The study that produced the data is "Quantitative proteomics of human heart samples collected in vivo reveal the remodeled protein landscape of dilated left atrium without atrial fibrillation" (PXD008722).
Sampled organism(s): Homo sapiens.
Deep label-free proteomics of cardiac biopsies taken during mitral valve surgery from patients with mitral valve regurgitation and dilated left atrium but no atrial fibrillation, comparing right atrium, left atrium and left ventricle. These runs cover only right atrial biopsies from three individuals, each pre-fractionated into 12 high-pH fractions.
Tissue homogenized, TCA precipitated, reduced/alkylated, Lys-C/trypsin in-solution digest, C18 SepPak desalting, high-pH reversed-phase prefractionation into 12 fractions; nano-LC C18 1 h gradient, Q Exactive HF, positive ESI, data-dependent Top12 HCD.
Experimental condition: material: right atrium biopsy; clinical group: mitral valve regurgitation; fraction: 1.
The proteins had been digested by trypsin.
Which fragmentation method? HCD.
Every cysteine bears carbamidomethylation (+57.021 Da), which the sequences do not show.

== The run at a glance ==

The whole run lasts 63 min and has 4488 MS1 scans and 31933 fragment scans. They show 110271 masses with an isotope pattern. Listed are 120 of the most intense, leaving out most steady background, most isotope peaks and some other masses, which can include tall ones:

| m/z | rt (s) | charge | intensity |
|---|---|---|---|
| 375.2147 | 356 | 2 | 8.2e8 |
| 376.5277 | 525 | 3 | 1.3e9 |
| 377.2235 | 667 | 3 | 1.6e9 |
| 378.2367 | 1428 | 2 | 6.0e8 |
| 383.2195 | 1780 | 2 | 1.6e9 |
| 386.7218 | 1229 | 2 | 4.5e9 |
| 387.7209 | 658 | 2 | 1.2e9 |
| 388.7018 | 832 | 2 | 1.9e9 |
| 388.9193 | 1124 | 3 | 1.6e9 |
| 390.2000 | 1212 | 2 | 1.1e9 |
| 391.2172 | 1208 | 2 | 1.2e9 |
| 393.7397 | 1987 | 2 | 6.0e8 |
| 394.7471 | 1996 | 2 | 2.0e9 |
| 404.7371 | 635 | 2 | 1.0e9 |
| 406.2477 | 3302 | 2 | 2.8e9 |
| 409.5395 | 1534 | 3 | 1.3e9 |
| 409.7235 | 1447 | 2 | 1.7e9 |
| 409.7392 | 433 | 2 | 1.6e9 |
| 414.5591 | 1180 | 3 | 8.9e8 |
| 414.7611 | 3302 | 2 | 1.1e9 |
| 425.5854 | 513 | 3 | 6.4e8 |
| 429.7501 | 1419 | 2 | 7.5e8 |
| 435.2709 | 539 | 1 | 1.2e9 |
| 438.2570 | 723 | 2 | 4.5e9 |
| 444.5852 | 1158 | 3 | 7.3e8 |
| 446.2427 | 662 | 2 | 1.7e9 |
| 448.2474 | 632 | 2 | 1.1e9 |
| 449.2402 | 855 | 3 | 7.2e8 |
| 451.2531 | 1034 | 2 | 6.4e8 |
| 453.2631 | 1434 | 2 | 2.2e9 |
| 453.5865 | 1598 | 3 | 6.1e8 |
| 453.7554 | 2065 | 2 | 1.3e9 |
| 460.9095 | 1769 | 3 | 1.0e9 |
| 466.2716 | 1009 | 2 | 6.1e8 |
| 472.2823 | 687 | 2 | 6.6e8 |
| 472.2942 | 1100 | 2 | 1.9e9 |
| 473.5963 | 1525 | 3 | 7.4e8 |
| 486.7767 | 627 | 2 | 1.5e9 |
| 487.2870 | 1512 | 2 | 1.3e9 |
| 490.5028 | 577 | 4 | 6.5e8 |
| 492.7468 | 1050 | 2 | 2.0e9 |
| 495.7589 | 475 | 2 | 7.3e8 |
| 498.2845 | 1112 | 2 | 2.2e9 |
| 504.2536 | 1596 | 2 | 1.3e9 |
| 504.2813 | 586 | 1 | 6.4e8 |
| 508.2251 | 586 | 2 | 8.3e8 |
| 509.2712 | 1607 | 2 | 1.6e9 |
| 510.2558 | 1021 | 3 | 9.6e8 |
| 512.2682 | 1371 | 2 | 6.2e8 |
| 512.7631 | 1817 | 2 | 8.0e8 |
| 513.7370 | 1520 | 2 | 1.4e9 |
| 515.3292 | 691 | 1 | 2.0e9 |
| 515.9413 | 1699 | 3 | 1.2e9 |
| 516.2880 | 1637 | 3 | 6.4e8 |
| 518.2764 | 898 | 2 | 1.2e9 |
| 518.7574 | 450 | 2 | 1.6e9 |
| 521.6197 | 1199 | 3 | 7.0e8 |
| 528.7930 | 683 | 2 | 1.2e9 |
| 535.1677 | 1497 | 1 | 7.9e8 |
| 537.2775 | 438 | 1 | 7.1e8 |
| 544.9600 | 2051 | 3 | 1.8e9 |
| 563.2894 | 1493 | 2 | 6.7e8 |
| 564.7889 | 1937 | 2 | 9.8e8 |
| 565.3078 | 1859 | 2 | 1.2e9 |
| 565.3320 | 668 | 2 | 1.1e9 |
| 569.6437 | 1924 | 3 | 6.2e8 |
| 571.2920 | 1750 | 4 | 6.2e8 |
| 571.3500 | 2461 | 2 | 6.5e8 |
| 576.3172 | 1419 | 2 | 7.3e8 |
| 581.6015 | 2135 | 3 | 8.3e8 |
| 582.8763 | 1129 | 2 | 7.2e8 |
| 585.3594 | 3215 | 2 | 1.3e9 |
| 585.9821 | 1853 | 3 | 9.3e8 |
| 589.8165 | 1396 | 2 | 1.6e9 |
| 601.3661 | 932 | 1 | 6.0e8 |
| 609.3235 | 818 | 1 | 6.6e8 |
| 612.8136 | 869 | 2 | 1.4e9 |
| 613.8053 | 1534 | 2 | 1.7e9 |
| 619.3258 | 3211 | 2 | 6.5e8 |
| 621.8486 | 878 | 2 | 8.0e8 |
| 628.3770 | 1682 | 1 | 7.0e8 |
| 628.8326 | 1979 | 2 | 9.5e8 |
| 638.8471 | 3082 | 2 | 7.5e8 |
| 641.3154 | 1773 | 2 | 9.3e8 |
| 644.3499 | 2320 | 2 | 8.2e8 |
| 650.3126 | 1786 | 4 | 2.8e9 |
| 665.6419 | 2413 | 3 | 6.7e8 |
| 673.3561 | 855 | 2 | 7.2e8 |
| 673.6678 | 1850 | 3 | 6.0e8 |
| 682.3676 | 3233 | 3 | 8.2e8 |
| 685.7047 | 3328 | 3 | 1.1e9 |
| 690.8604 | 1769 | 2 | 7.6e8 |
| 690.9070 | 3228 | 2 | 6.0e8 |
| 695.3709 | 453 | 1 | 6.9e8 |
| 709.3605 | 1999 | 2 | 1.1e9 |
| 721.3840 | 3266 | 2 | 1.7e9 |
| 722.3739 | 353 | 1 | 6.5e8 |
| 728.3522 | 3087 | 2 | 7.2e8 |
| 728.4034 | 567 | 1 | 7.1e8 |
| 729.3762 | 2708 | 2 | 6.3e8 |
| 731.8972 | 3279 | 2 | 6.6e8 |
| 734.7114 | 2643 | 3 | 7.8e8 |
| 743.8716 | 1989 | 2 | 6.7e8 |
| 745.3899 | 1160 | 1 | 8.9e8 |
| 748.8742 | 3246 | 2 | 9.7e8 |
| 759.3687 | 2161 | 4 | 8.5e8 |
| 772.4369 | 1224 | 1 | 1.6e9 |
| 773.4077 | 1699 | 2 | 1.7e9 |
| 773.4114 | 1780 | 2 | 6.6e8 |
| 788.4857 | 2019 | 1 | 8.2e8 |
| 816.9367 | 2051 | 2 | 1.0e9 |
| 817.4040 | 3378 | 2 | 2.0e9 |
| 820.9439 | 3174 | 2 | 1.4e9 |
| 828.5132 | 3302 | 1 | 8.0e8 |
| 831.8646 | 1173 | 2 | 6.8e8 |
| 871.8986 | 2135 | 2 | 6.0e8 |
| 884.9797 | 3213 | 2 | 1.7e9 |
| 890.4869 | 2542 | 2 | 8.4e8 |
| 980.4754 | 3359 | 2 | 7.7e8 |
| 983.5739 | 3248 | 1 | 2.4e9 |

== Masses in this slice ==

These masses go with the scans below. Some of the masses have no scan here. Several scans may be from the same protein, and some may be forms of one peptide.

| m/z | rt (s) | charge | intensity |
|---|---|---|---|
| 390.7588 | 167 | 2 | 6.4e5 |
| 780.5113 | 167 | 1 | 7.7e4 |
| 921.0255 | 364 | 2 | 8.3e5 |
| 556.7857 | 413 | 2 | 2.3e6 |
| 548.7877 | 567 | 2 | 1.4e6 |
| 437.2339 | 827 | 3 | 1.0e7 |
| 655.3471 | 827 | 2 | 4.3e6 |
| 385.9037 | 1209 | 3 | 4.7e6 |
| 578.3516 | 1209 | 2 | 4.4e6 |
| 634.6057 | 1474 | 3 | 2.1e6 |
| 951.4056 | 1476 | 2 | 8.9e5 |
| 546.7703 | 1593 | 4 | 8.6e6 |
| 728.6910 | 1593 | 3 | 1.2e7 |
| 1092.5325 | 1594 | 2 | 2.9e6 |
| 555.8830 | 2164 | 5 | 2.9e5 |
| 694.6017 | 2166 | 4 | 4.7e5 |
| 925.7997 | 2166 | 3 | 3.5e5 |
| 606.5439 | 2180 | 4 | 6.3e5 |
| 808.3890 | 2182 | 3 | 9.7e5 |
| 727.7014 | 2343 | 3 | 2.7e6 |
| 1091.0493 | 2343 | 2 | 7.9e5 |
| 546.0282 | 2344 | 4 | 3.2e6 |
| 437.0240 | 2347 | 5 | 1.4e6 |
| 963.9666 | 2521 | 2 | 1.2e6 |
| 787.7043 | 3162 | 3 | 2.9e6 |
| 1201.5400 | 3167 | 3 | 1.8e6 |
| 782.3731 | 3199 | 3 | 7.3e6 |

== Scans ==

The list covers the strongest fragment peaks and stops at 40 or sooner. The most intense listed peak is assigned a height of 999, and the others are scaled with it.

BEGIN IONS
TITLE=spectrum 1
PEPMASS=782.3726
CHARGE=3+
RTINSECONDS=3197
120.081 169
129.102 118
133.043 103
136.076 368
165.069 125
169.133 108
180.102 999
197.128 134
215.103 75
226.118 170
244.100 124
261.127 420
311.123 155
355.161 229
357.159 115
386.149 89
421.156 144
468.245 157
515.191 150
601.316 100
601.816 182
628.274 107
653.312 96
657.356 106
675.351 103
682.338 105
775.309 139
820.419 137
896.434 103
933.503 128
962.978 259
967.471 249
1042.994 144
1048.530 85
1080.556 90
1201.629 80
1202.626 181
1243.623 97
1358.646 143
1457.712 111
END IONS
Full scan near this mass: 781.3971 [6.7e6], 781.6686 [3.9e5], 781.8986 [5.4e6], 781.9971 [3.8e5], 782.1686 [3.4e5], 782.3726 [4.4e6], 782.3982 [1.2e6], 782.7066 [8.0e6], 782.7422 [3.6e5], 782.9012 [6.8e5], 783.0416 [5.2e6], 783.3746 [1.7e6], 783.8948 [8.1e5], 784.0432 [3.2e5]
Peak identities: y2 (311.123); y5 (653.312); y7 (896.434); y8 (967.471); y9 (1080.556); y10 (1243.623); y11 (1358.646); y12 (1457.712); y16^2 (962.978); y17^2 (1042.994); b2 (261.127); b3 (421.156); b6 (775.309); b2-CH4SO (197.128); b3-CH4SO (357.159); internal PQE (355.161); internal CPQ (386.149); internal PQEI (468.245); internal CPQE (515.191); internal PQEIVD (682.338); imm C(cam) (133.043); imm Y (136.076)
Best candidate: LM[Oxidation]CPQEIVDYIADKKDVYE (very high, 99%)
Protein: Acyl carrier protein, mitochondrial (NDUFAB1, O14561)

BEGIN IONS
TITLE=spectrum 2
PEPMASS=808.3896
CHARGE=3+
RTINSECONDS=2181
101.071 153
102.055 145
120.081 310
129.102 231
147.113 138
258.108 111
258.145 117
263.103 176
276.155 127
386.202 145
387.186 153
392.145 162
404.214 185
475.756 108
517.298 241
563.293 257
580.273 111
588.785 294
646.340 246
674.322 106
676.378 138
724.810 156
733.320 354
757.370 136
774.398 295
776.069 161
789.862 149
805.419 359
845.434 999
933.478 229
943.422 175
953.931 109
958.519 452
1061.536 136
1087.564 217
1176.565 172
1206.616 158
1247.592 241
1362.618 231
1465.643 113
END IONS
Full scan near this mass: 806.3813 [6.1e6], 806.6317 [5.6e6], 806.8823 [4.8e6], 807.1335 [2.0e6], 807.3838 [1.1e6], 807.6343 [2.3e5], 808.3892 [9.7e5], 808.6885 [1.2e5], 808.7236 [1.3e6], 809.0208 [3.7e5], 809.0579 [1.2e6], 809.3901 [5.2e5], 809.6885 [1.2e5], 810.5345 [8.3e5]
Peak identities: y1 (147.113); y2 (276.155); y3 (404.214); y4 (517.298); y5 (646.340); y6 (774.398); y7 (845.434); y8 (958.519); y9 (1087.564); y10 (1247.592); y11 (1362.618); b4 (563.293); b5 (676.378); b6 (805.419); b7 (933.478); b8 (1061.536); b9 (1176.565); b9^2 (588.785); b11 (1465.643); b11^2 (733.320); b12^2 (789.862); b15^2 (953.931); y1-H2O (129.102); y2-H2O (258.145); y3-H2O (386.202); y3-NH3 (387.186); y6-NH3 (757.370); b9-NH3^2 (580.273); b11-NH3^2 (724.810); internal EQ (258.108); imm Q (101.071); imm E (102.055)
Best candidate: RYKDLEQQDCEIAQEIQEK (very high, 99%)
Protein: Coiled-coil domain-containing protein 50 (CCDC50, Q8IVM0)

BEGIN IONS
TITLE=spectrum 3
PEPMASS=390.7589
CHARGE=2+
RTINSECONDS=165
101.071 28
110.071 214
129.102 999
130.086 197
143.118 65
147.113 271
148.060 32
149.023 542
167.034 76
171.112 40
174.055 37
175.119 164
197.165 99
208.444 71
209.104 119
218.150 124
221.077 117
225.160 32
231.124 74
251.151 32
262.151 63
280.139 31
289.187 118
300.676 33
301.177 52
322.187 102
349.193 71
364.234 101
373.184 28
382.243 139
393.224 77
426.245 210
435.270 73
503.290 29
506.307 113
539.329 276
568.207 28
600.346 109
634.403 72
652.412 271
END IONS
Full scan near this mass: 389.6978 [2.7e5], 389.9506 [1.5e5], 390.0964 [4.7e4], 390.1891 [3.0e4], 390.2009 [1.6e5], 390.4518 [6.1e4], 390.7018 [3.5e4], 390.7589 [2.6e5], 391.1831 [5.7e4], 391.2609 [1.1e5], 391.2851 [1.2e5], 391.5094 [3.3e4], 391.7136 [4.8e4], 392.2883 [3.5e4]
Peak identities: y1 (147.113); y2 (218.150); y3 (289.187); y4 (426.245); y5 (539.329); y6 (652.412); b6 (634.403); y1-H2O (129.102); y1-NH3 (130.086); b2-NH3 (225.160); precursor-NH3^2 (382.243); internal HAA (280.139); internal IHA (322.187); internal LIH (364.234); internal IHAA (393.224); internal LIHA (435.270); imm H (110.071)
Best candidate: KLIHAAK (very high, 99%)
Protein: cTAGE family member 15 (CTAGE15, A4D2H0) (or a close relative)

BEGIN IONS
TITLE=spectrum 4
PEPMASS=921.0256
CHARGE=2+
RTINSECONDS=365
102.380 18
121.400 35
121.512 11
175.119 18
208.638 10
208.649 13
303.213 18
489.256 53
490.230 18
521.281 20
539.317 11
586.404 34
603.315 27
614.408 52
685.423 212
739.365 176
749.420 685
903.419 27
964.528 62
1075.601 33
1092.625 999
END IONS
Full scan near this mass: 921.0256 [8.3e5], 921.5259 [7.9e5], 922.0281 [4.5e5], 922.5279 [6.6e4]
Peak identities: none
Best candidate: unassigned

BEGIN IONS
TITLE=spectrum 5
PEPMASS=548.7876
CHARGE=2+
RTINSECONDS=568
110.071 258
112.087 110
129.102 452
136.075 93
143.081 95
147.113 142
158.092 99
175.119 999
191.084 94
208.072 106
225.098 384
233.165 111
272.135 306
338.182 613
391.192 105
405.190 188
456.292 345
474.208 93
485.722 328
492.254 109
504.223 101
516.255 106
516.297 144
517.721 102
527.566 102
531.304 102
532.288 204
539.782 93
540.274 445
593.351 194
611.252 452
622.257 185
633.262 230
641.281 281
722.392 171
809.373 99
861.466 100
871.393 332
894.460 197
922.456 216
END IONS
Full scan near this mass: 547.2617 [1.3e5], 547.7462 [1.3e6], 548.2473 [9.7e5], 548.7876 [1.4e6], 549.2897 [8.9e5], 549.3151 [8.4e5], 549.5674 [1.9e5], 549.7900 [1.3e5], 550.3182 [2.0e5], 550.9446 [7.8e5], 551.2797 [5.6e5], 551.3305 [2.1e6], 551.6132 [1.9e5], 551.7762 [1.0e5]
Peak identities: y1 (175.119); y4 (456.292); y5 (593.351); y6 (722.392); b4 (504.223); b5 (641.281); b7 (809.373); b7^2 (405.190); b8 (922.456); y1-NH3 (158.092); y7-NH3 (861.466); a2 (191.084); a8 (894.460); precursor-H2O^2 (539.782); precursor-NH3^2 (540.274); imm H (110.071); imm R-NH3 (112.087)
Best candidate: SMREHPALR (very high, 99%)
Protein: Catechol O-methyltransferase domain-containing protein 1 (COMTD1, Q86VU5)

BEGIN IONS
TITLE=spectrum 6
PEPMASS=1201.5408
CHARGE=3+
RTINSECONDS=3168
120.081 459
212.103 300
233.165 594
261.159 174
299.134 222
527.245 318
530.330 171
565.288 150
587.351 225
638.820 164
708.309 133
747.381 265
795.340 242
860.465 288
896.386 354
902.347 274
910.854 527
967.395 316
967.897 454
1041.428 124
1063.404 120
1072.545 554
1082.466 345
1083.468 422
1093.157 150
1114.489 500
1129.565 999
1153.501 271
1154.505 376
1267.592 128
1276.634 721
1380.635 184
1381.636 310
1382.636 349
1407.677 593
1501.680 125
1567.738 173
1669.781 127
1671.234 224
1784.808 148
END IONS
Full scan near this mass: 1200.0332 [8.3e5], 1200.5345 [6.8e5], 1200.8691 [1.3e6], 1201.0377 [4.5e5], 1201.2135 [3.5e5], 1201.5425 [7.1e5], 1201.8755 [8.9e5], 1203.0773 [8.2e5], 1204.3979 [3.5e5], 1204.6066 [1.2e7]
Peak identities: y5 (530.330); y6 (587.351); y7 (747.381); y8 (860.465); y10 (1072.545); y11 (1129.565); y11^2 (565.288); y12 (1276.634); y12^2 (638.820); y13 (1407.677); y30^2 (1671.234); y30^3 (1114.489); b2 (261.159); b18^2 (1041.428); a2 (233.165); internal GPG (212.103); imm F (120.081)
Best candidate: LFPN[Deamidated]SLDQTDM[Oxidation]HGDSEYNIMFGPDICGPGTKK with an M+1 precursor (low, 40%); alternatively LFPNSLDQTDM[Oxidation]HGDSEYN[Deamidated]IMFGPDICGPGTKK with an M+1 precursor (very low, 20%); alternatively LFPNSLDQTDM[Oxidation]HGDSEYNIMFGPDICGPGTKK with an M+2 precursor (very low, 20%); alternatively LFPNSLDQ[Deamidated]TDM[Oxidation]HGDSEYNIMFGPDICGPGTKK with an M+1 precursor (very low, 5%)
Either deamidation, or the instrument picked a heavier isotope.
Protein: Calreticulin (CALR, P27797)

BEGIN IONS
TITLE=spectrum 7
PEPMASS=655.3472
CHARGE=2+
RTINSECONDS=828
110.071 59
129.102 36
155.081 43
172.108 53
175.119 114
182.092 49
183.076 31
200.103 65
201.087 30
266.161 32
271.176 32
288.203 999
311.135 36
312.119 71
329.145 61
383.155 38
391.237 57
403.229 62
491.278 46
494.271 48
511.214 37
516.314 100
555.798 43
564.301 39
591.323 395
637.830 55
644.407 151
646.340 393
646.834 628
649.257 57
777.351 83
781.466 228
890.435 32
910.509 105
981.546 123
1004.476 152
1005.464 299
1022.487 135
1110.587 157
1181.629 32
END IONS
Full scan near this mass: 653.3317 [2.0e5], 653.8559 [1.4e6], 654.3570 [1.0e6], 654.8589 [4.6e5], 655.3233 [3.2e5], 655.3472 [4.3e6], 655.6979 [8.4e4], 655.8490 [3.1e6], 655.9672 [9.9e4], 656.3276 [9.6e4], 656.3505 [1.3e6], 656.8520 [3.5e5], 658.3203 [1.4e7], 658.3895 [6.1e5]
Peak identities: y1 (175.119); y2 (288.203); y3 (403.229); y4 (516.314); y5 (644.407); y6 (781.466); y6^2 (391.237); y7 (910.509); y8 (981.546); y8^2 (491.278); y9 (1110.587); y9^2 (555.798); y10 (1181.629); b2 (200.103); b3 (329.145); b9 (1022.487); y2-NH3 (271.176); b2-H2O (182.092); b2-NH3 (183.076); b3-H2O (311.135); b3-NH3 (312.119); b4-NH3 (383.155); b5-H2O (511.214); b6-NH3 (649.257); b7-NH3 (777.351); b8-NH3 (890.435); b9-H2O (1004.476); b9-NH3 (1005.464); a2 (172.108); precursor-H2O^2 (646.340); precursor-NH3^2 (646.834); internal AE (201.087); internal HK (266.161); internal HKID (494.271); imm H (110.071)
Best candidate: QAEAEHKIDLR (very high, 99%)
Protein: Catechol O-methyltransferase domain-containing protein 1 (COMTD1, Q86VU5)

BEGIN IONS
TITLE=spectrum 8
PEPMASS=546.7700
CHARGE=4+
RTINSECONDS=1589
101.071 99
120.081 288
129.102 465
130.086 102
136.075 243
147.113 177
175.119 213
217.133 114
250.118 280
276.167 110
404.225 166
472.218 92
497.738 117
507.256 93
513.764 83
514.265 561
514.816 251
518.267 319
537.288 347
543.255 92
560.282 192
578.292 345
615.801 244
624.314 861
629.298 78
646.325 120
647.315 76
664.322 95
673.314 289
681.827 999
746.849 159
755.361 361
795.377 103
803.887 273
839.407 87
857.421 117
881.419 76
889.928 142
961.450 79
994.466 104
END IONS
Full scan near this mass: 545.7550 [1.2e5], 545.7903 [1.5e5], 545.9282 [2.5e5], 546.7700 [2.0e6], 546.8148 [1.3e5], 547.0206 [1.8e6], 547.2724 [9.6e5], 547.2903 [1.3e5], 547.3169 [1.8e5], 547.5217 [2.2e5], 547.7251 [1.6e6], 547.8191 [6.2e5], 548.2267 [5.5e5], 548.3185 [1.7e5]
Peak identities: y1 (175.119); y2 (276.167); y3 (404.225); y4 (518.267); y5 (646.325); y7 (857.421); y10^2 (624.314); y11^2 (681.827); y12^2 (755.361); y13^2 (803.887); y14^2 (839.407); y15^2 (889.928); b4 (507.256); b5 (578.292); b11^2 (664.322); y5-NH3 (629.298); y10-NH3^2 (615.801); y11-NH3^2 (673.314); y12-NH3^2 (746.849); y13-NH3^2 (795.377); y15-NH3^2 (881.419); b5-H2O (560.282); a2 (250.118); internal QNQT (472.218); imm Q (101.071); imm F (120.081); imm Y (136.075)
Best candidate: NYKTAPFDSRFPNQNQTR (very high, 99%)
Protein: Cytochrome c oxidase subunit 6B1 (COX6B1, P14854)

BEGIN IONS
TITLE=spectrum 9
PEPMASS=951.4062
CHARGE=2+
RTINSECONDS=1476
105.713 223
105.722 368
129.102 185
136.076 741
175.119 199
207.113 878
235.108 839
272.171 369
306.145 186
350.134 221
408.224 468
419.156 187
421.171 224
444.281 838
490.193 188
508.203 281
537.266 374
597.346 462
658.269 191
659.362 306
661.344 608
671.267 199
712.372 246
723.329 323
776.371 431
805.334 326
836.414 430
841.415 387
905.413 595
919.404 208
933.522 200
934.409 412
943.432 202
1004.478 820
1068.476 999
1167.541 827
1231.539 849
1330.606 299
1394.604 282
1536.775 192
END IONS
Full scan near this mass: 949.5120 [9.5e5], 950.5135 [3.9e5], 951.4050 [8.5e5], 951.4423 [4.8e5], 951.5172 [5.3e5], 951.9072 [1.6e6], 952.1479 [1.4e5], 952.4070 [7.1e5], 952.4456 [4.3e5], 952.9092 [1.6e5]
Peak identities: y1 (175.119); y2 (272.171); y6 (661.344); y7 (776.371); y8 (905.413); y9 (1068.476); y10 (1231.539); y11 (1394.604); b2 (235.108); b3 (306.145); b4 (421.171); b5 (508.203); b6 (671.267); y6-CH4SO (597.346); y7-CH4SO (712.372); y8-CH4SO (841.415); y9-CH4SO (1004.478); y10-CH4SO (1167.541); y11-CH4SO (1330.606); b5-H2O (490.193); a2 (207.113); precursor-CH4SO^2 (919.404); internal YAD (350.134); imm Y (136.076)
Best candidate: AYADSYYYEDGGM[Oxidation]KPR (very high, 99%)
Protein: Coiled-coil domain-containing protein 50 (CCDC50, Q8IVM0)

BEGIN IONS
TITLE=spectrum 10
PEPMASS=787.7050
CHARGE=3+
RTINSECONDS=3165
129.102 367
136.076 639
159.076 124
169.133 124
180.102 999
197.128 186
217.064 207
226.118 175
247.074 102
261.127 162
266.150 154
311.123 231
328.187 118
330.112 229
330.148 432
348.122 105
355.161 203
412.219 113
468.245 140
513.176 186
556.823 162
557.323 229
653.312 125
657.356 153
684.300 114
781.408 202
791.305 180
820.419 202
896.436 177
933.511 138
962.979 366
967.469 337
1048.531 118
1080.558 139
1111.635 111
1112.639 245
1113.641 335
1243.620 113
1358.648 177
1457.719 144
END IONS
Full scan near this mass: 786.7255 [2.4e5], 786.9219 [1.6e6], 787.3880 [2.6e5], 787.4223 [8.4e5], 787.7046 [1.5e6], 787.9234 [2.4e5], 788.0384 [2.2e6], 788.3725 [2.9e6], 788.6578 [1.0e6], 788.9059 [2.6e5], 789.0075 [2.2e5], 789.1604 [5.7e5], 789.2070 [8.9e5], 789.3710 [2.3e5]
Relative to scan 1, the neutral mass is about 16.00 Da heavier. Recurring here: that scan's y5, y7, y8, y9, y10, y11, y12 and y16^2. Shifted by that mass: that scan's b6 to 791.305.
Peak identities: y2 (311.123); y5 (653.312); y6 (781.408); y7 (896.436); y8 (967.469); y9 (1080.558); y10 (1243.620); y11 (1358.648); y12 (1457.719); y16^2 (962.979); b6 (791.305); internal IVD (328.187); internal PQE (355.161); internal PQEI (468.245); imm Y (136.076)
Best candidate: LM[Dioxidation]CPQEIVDYIADKKDVYE (high, 85%); alternatively none of these (very low, 15%)
Protein: Acyl carrier protein, mitochondrial (NDUFAB1, O14561)

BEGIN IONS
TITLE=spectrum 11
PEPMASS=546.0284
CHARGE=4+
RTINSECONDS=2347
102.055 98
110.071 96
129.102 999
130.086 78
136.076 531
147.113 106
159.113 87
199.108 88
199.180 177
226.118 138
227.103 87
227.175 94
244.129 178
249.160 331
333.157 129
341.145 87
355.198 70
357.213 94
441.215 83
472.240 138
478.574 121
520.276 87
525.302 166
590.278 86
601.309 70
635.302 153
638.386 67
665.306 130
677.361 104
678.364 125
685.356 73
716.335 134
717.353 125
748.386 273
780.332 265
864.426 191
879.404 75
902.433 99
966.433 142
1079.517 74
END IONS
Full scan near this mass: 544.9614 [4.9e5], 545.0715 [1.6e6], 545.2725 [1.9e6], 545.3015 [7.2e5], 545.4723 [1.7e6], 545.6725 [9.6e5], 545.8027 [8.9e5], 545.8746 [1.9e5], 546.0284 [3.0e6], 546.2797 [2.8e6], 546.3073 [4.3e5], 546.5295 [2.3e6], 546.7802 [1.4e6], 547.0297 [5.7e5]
Peak identities: y1 (147.113); y3 (441.215); y5 (665.306); y5^2 (333.157); y6 (780.332); y7 (879.404); y8 (966.433); y9 (1079.517); y12^2 (717.353); y12^3 (478.574); b4 (520.276); b6 (748.386); y1-H2O (129.102); y1-NH3 (130.086); y5-CH4SO (601.309); y6-CH4SO (716.335); y8-CH4SO (902.433); y12-CH4SO^2 (685.356); a2 (249.160); internal PE-CO (199.108); internal PE (227.103); internal DK (244.129); internal PEK (355.198); internal DKI (357.213); internal DKID (472.240); imm E (102.055); imm H (110.071); imm Y (136.076)
Best candidate: LYDKIDPEKLSVN[Deamidated]SHFM[Oxidation]K (very high, 99%)
Protein: Acyl carrier protein, mitochondrial (NDUFAB1, O14561)

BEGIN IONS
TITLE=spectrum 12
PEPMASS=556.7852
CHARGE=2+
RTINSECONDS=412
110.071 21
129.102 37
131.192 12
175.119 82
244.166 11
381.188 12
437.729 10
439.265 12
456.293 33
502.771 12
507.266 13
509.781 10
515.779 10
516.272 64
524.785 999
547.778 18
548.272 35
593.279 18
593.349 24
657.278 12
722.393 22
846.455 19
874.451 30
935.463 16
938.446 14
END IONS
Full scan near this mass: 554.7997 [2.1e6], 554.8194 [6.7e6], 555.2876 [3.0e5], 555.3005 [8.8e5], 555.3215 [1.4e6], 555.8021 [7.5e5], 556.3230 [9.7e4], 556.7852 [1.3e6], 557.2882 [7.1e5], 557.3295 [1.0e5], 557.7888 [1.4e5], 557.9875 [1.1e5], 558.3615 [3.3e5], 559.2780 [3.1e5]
Compared with scan 5, the neutral mass is about 16.00 Da heavier. Shared peaks include that scan's y1, y4, y5 and y6. Moved by the same mass: scan 5's b5 to 657.278, b8 to 938.446.
Peak identities: y1 (175.119); y4 (456.293); y5 (593.349); y6 (722.393); b5 (657.278); b8 (938.446); y4-NH3 (439.265); b5-CH4SO (593.279); b8-CH4SO (874.451); precursor-CH4SO^2 (524.785); precursor-H2O^2 (547.778); precursor-NH3^2 (548.272); imm H (110.071)
Best candidate: SM[Oxidation]REHPALR (very high, 99%)
Protein: Catechol O-methyltransferase domain-containing protein 1 (COMTD1, Q86VU5)

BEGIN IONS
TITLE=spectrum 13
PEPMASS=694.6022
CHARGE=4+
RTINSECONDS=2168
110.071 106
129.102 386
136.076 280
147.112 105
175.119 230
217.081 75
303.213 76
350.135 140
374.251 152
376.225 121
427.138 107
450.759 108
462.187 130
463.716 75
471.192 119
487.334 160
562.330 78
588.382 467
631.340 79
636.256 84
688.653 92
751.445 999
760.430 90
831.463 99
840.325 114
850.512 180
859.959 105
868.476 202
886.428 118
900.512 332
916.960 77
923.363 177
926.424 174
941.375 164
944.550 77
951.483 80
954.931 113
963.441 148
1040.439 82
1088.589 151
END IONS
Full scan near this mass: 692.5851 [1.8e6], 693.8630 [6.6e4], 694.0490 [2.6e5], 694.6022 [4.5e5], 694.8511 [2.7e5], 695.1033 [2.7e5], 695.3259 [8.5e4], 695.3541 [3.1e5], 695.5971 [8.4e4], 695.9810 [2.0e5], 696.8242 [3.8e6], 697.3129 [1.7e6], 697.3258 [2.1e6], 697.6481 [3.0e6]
Peak identities: y1 (175.119); y2 (303.213); y3 (374.251); y4 (487.334); y5 (588.382); y6 (751.445); y6^2 (376.225); y7 (850.512); y15^2 (868.476); b3 (427.138); b7 (840.325); b8 (941.375); b8^2 (471.192); b9 (1040.439); b17^2 (963.441); y15-NH3^2 (859.959); b5-H2O (636.256); b8-H2O (923.363); b8-H2O^2 (462.187); b17-NH3^2 (954.931); internal DT (217.081); imm H (110.071); imm Y (136.076)
Best candidate: ECHLNADTVSSKLQNNNVYTIAKR (high, 90%)
Protein: AP-2 complex subunit beta (AP2B1, P63010)

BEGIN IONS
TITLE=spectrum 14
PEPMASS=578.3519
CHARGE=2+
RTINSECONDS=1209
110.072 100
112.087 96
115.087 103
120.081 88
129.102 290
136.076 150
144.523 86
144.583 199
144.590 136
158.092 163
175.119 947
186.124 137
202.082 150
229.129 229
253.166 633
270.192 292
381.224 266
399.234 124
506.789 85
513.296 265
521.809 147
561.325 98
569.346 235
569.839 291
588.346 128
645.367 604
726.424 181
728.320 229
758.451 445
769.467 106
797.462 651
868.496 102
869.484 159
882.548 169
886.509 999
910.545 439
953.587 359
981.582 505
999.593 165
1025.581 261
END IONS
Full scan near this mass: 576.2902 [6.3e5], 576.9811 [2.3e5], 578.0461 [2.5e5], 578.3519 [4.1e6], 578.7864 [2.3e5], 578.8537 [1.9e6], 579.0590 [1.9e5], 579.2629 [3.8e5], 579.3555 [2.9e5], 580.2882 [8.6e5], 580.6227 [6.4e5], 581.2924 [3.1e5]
Peak identities: y1 (175.119); y6 (588.346); y7 (645.367); y8 (758.451); y9 (886.509); y10^2 (521.809); b2 (270.192); b7 (726.424); b8 (797.462); b8^2 (399.234); b9 (910.545); b10 (981.582); y1-NH3 (158.092); y2-NH3 (229.129); y9-H2O (868.496); y9-NH3 (869.484); y10-NH3 (1025.581); y10-NH3^2 (513.296); b2-NH3 (253.166); b3-NH3 (381.224); a8 (769.467); a9 (882.548); a10 (953.587); precursor-H2O^2 (569.346); precursor-NH3^2 (569.839); imm R-NH3 (112.087)
Best candidate: IRQLGSAALAR (very high, 99%)
Protein: ADP-ribosylation factor GTPase-activating protein 2 (ARFGAP2, Q8N6H7)

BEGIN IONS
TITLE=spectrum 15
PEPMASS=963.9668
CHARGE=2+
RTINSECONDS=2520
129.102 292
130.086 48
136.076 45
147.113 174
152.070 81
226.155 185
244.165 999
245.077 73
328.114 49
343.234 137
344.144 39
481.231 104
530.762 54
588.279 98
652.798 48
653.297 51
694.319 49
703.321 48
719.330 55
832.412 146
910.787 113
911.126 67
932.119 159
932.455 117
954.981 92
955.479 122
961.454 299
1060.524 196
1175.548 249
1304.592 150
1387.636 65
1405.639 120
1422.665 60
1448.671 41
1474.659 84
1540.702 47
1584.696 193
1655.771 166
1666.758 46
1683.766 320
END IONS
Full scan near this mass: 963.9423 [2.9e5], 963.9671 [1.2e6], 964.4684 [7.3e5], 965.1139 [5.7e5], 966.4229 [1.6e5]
Peak identities: none
Best candidate: no peptide assigned

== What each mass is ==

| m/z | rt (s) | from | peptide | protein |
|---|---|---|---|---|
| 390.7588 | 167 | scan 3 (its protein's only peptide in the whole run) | KLIHAAK | CTAGE15 (or a close relative) (rests on one peptide) |
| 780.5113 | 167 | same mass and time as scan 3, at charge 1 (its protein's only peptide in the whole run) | KLIHAAK | CTAGE15 (or a close relative) (rests on one peptide) |
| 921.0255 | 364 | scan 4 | unlabelled | - |
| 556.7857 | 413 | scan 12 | SM[Oxidation]REHPALR | COMTD1 |
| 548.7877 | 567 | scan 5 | SMREHPALR | COMTD1 |
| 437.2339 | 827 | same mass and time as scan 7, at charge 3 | QAEAEHKIDLR | COMTD1 |
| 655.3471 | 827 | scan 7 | QAEAEHKIDLR | COMTD1 |
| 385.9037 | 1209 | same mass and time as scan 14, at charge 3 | IRQLGSAALAR | ARFGAP2 |
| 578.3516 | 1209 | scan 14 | IRQLGSAALAR | ARFGAP2 |
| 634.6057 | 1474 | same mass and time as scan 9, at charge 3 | AYADSYYYEDGGM[Oxidation]KPR | CCDC50 |
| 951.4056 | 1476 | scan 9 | AYADSYYYEDGGM[Oxidation]KPR | CCDC50 |
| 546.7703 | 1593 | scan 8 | NYKTAPFDSRFPNQNQTR | COX6B1 |
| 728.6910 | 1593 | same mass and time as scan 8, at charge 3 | NYKTAPFDSRFPNQNQTR | COX6B1 |
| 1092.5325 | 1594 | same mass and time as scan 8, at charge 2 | NYKTAPFDSRFPNQNQTR | COX6B1 |
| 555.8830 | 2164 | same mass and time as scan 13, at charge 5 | ECHLNADTVSSKLQNNNVYTIAKR | AP2B1 |
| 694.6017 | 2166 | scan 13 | ECHLNADTVSSKLQNNNVYTIAKR | AP2B1 |
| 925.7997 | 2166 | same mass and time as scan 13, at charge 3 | ECHLNADTVSSKLQNNNVYTIAKR | AP2B1 |
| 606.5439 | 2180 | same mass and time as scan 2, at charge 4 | RYKDLEQQDCEIAQEIQEK | CCDC50 |
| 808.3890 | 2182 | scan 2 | RYKDLEQQDCEIAQEIQEK | CCDC50 |
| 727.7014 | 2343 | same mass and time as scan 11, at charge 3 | LYDKIDPEKLSVN[Deamidated]SHFM[Oxidation]K | NDUFAB1 |
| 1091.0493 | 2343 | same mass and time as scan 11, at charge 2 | LYDKIDPEKLSVN[Deamidated]SHFM[Oxidation]K | NDUFAB1 |
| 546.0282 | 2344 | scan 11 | LYDKIDPEKLSVN[Deamidated]SHFM[Oxidation]K | NDUFAB1 |
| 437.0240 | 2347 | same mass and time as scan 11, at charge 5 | LYDKIDPEKLSVN[Deamidated]SHFM[Oxidation]K | NDUFAB1 |
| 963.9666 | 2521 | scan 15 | unlabelled | - |
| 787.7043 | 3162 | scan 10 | LM[Dioxidation]CPQEIVDYIADKKDVYE | NDUFAB1 |
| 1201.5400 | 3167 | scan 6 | LFPN[Deamidated]SLDQTDM[Oxidation]HGDSEYNIMFGPDICGPGTKK with an M+1 precursor (uncertain) | CALR |
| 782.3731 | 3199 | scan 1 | LM[Oxidation]CPQEIVDYIADKKDVYE | NDUFAB1 |

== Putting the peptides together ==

- Scans 1, 10 and 11: 2 peptides of Acyl carrier protein, mitochondrial (NDUFAB1, O14561). These scans cover residues 89-106 and 138-156 of its 156 residues.
- Scans 2 and 9: 2 peptides of Coiled-coil domain-containing protein 50 (CCDC50, Q8IVM0). These scans cover residues 76-94 and 139-154 of its 306 residues.
- Scans 5, 7 and 12: 2 peptides of Catechol O-methyltransferase domain-containing protein 1 (COMTD1, Q86VU5). These scans cover residues 62-70 and 149-159 of its 262 residues.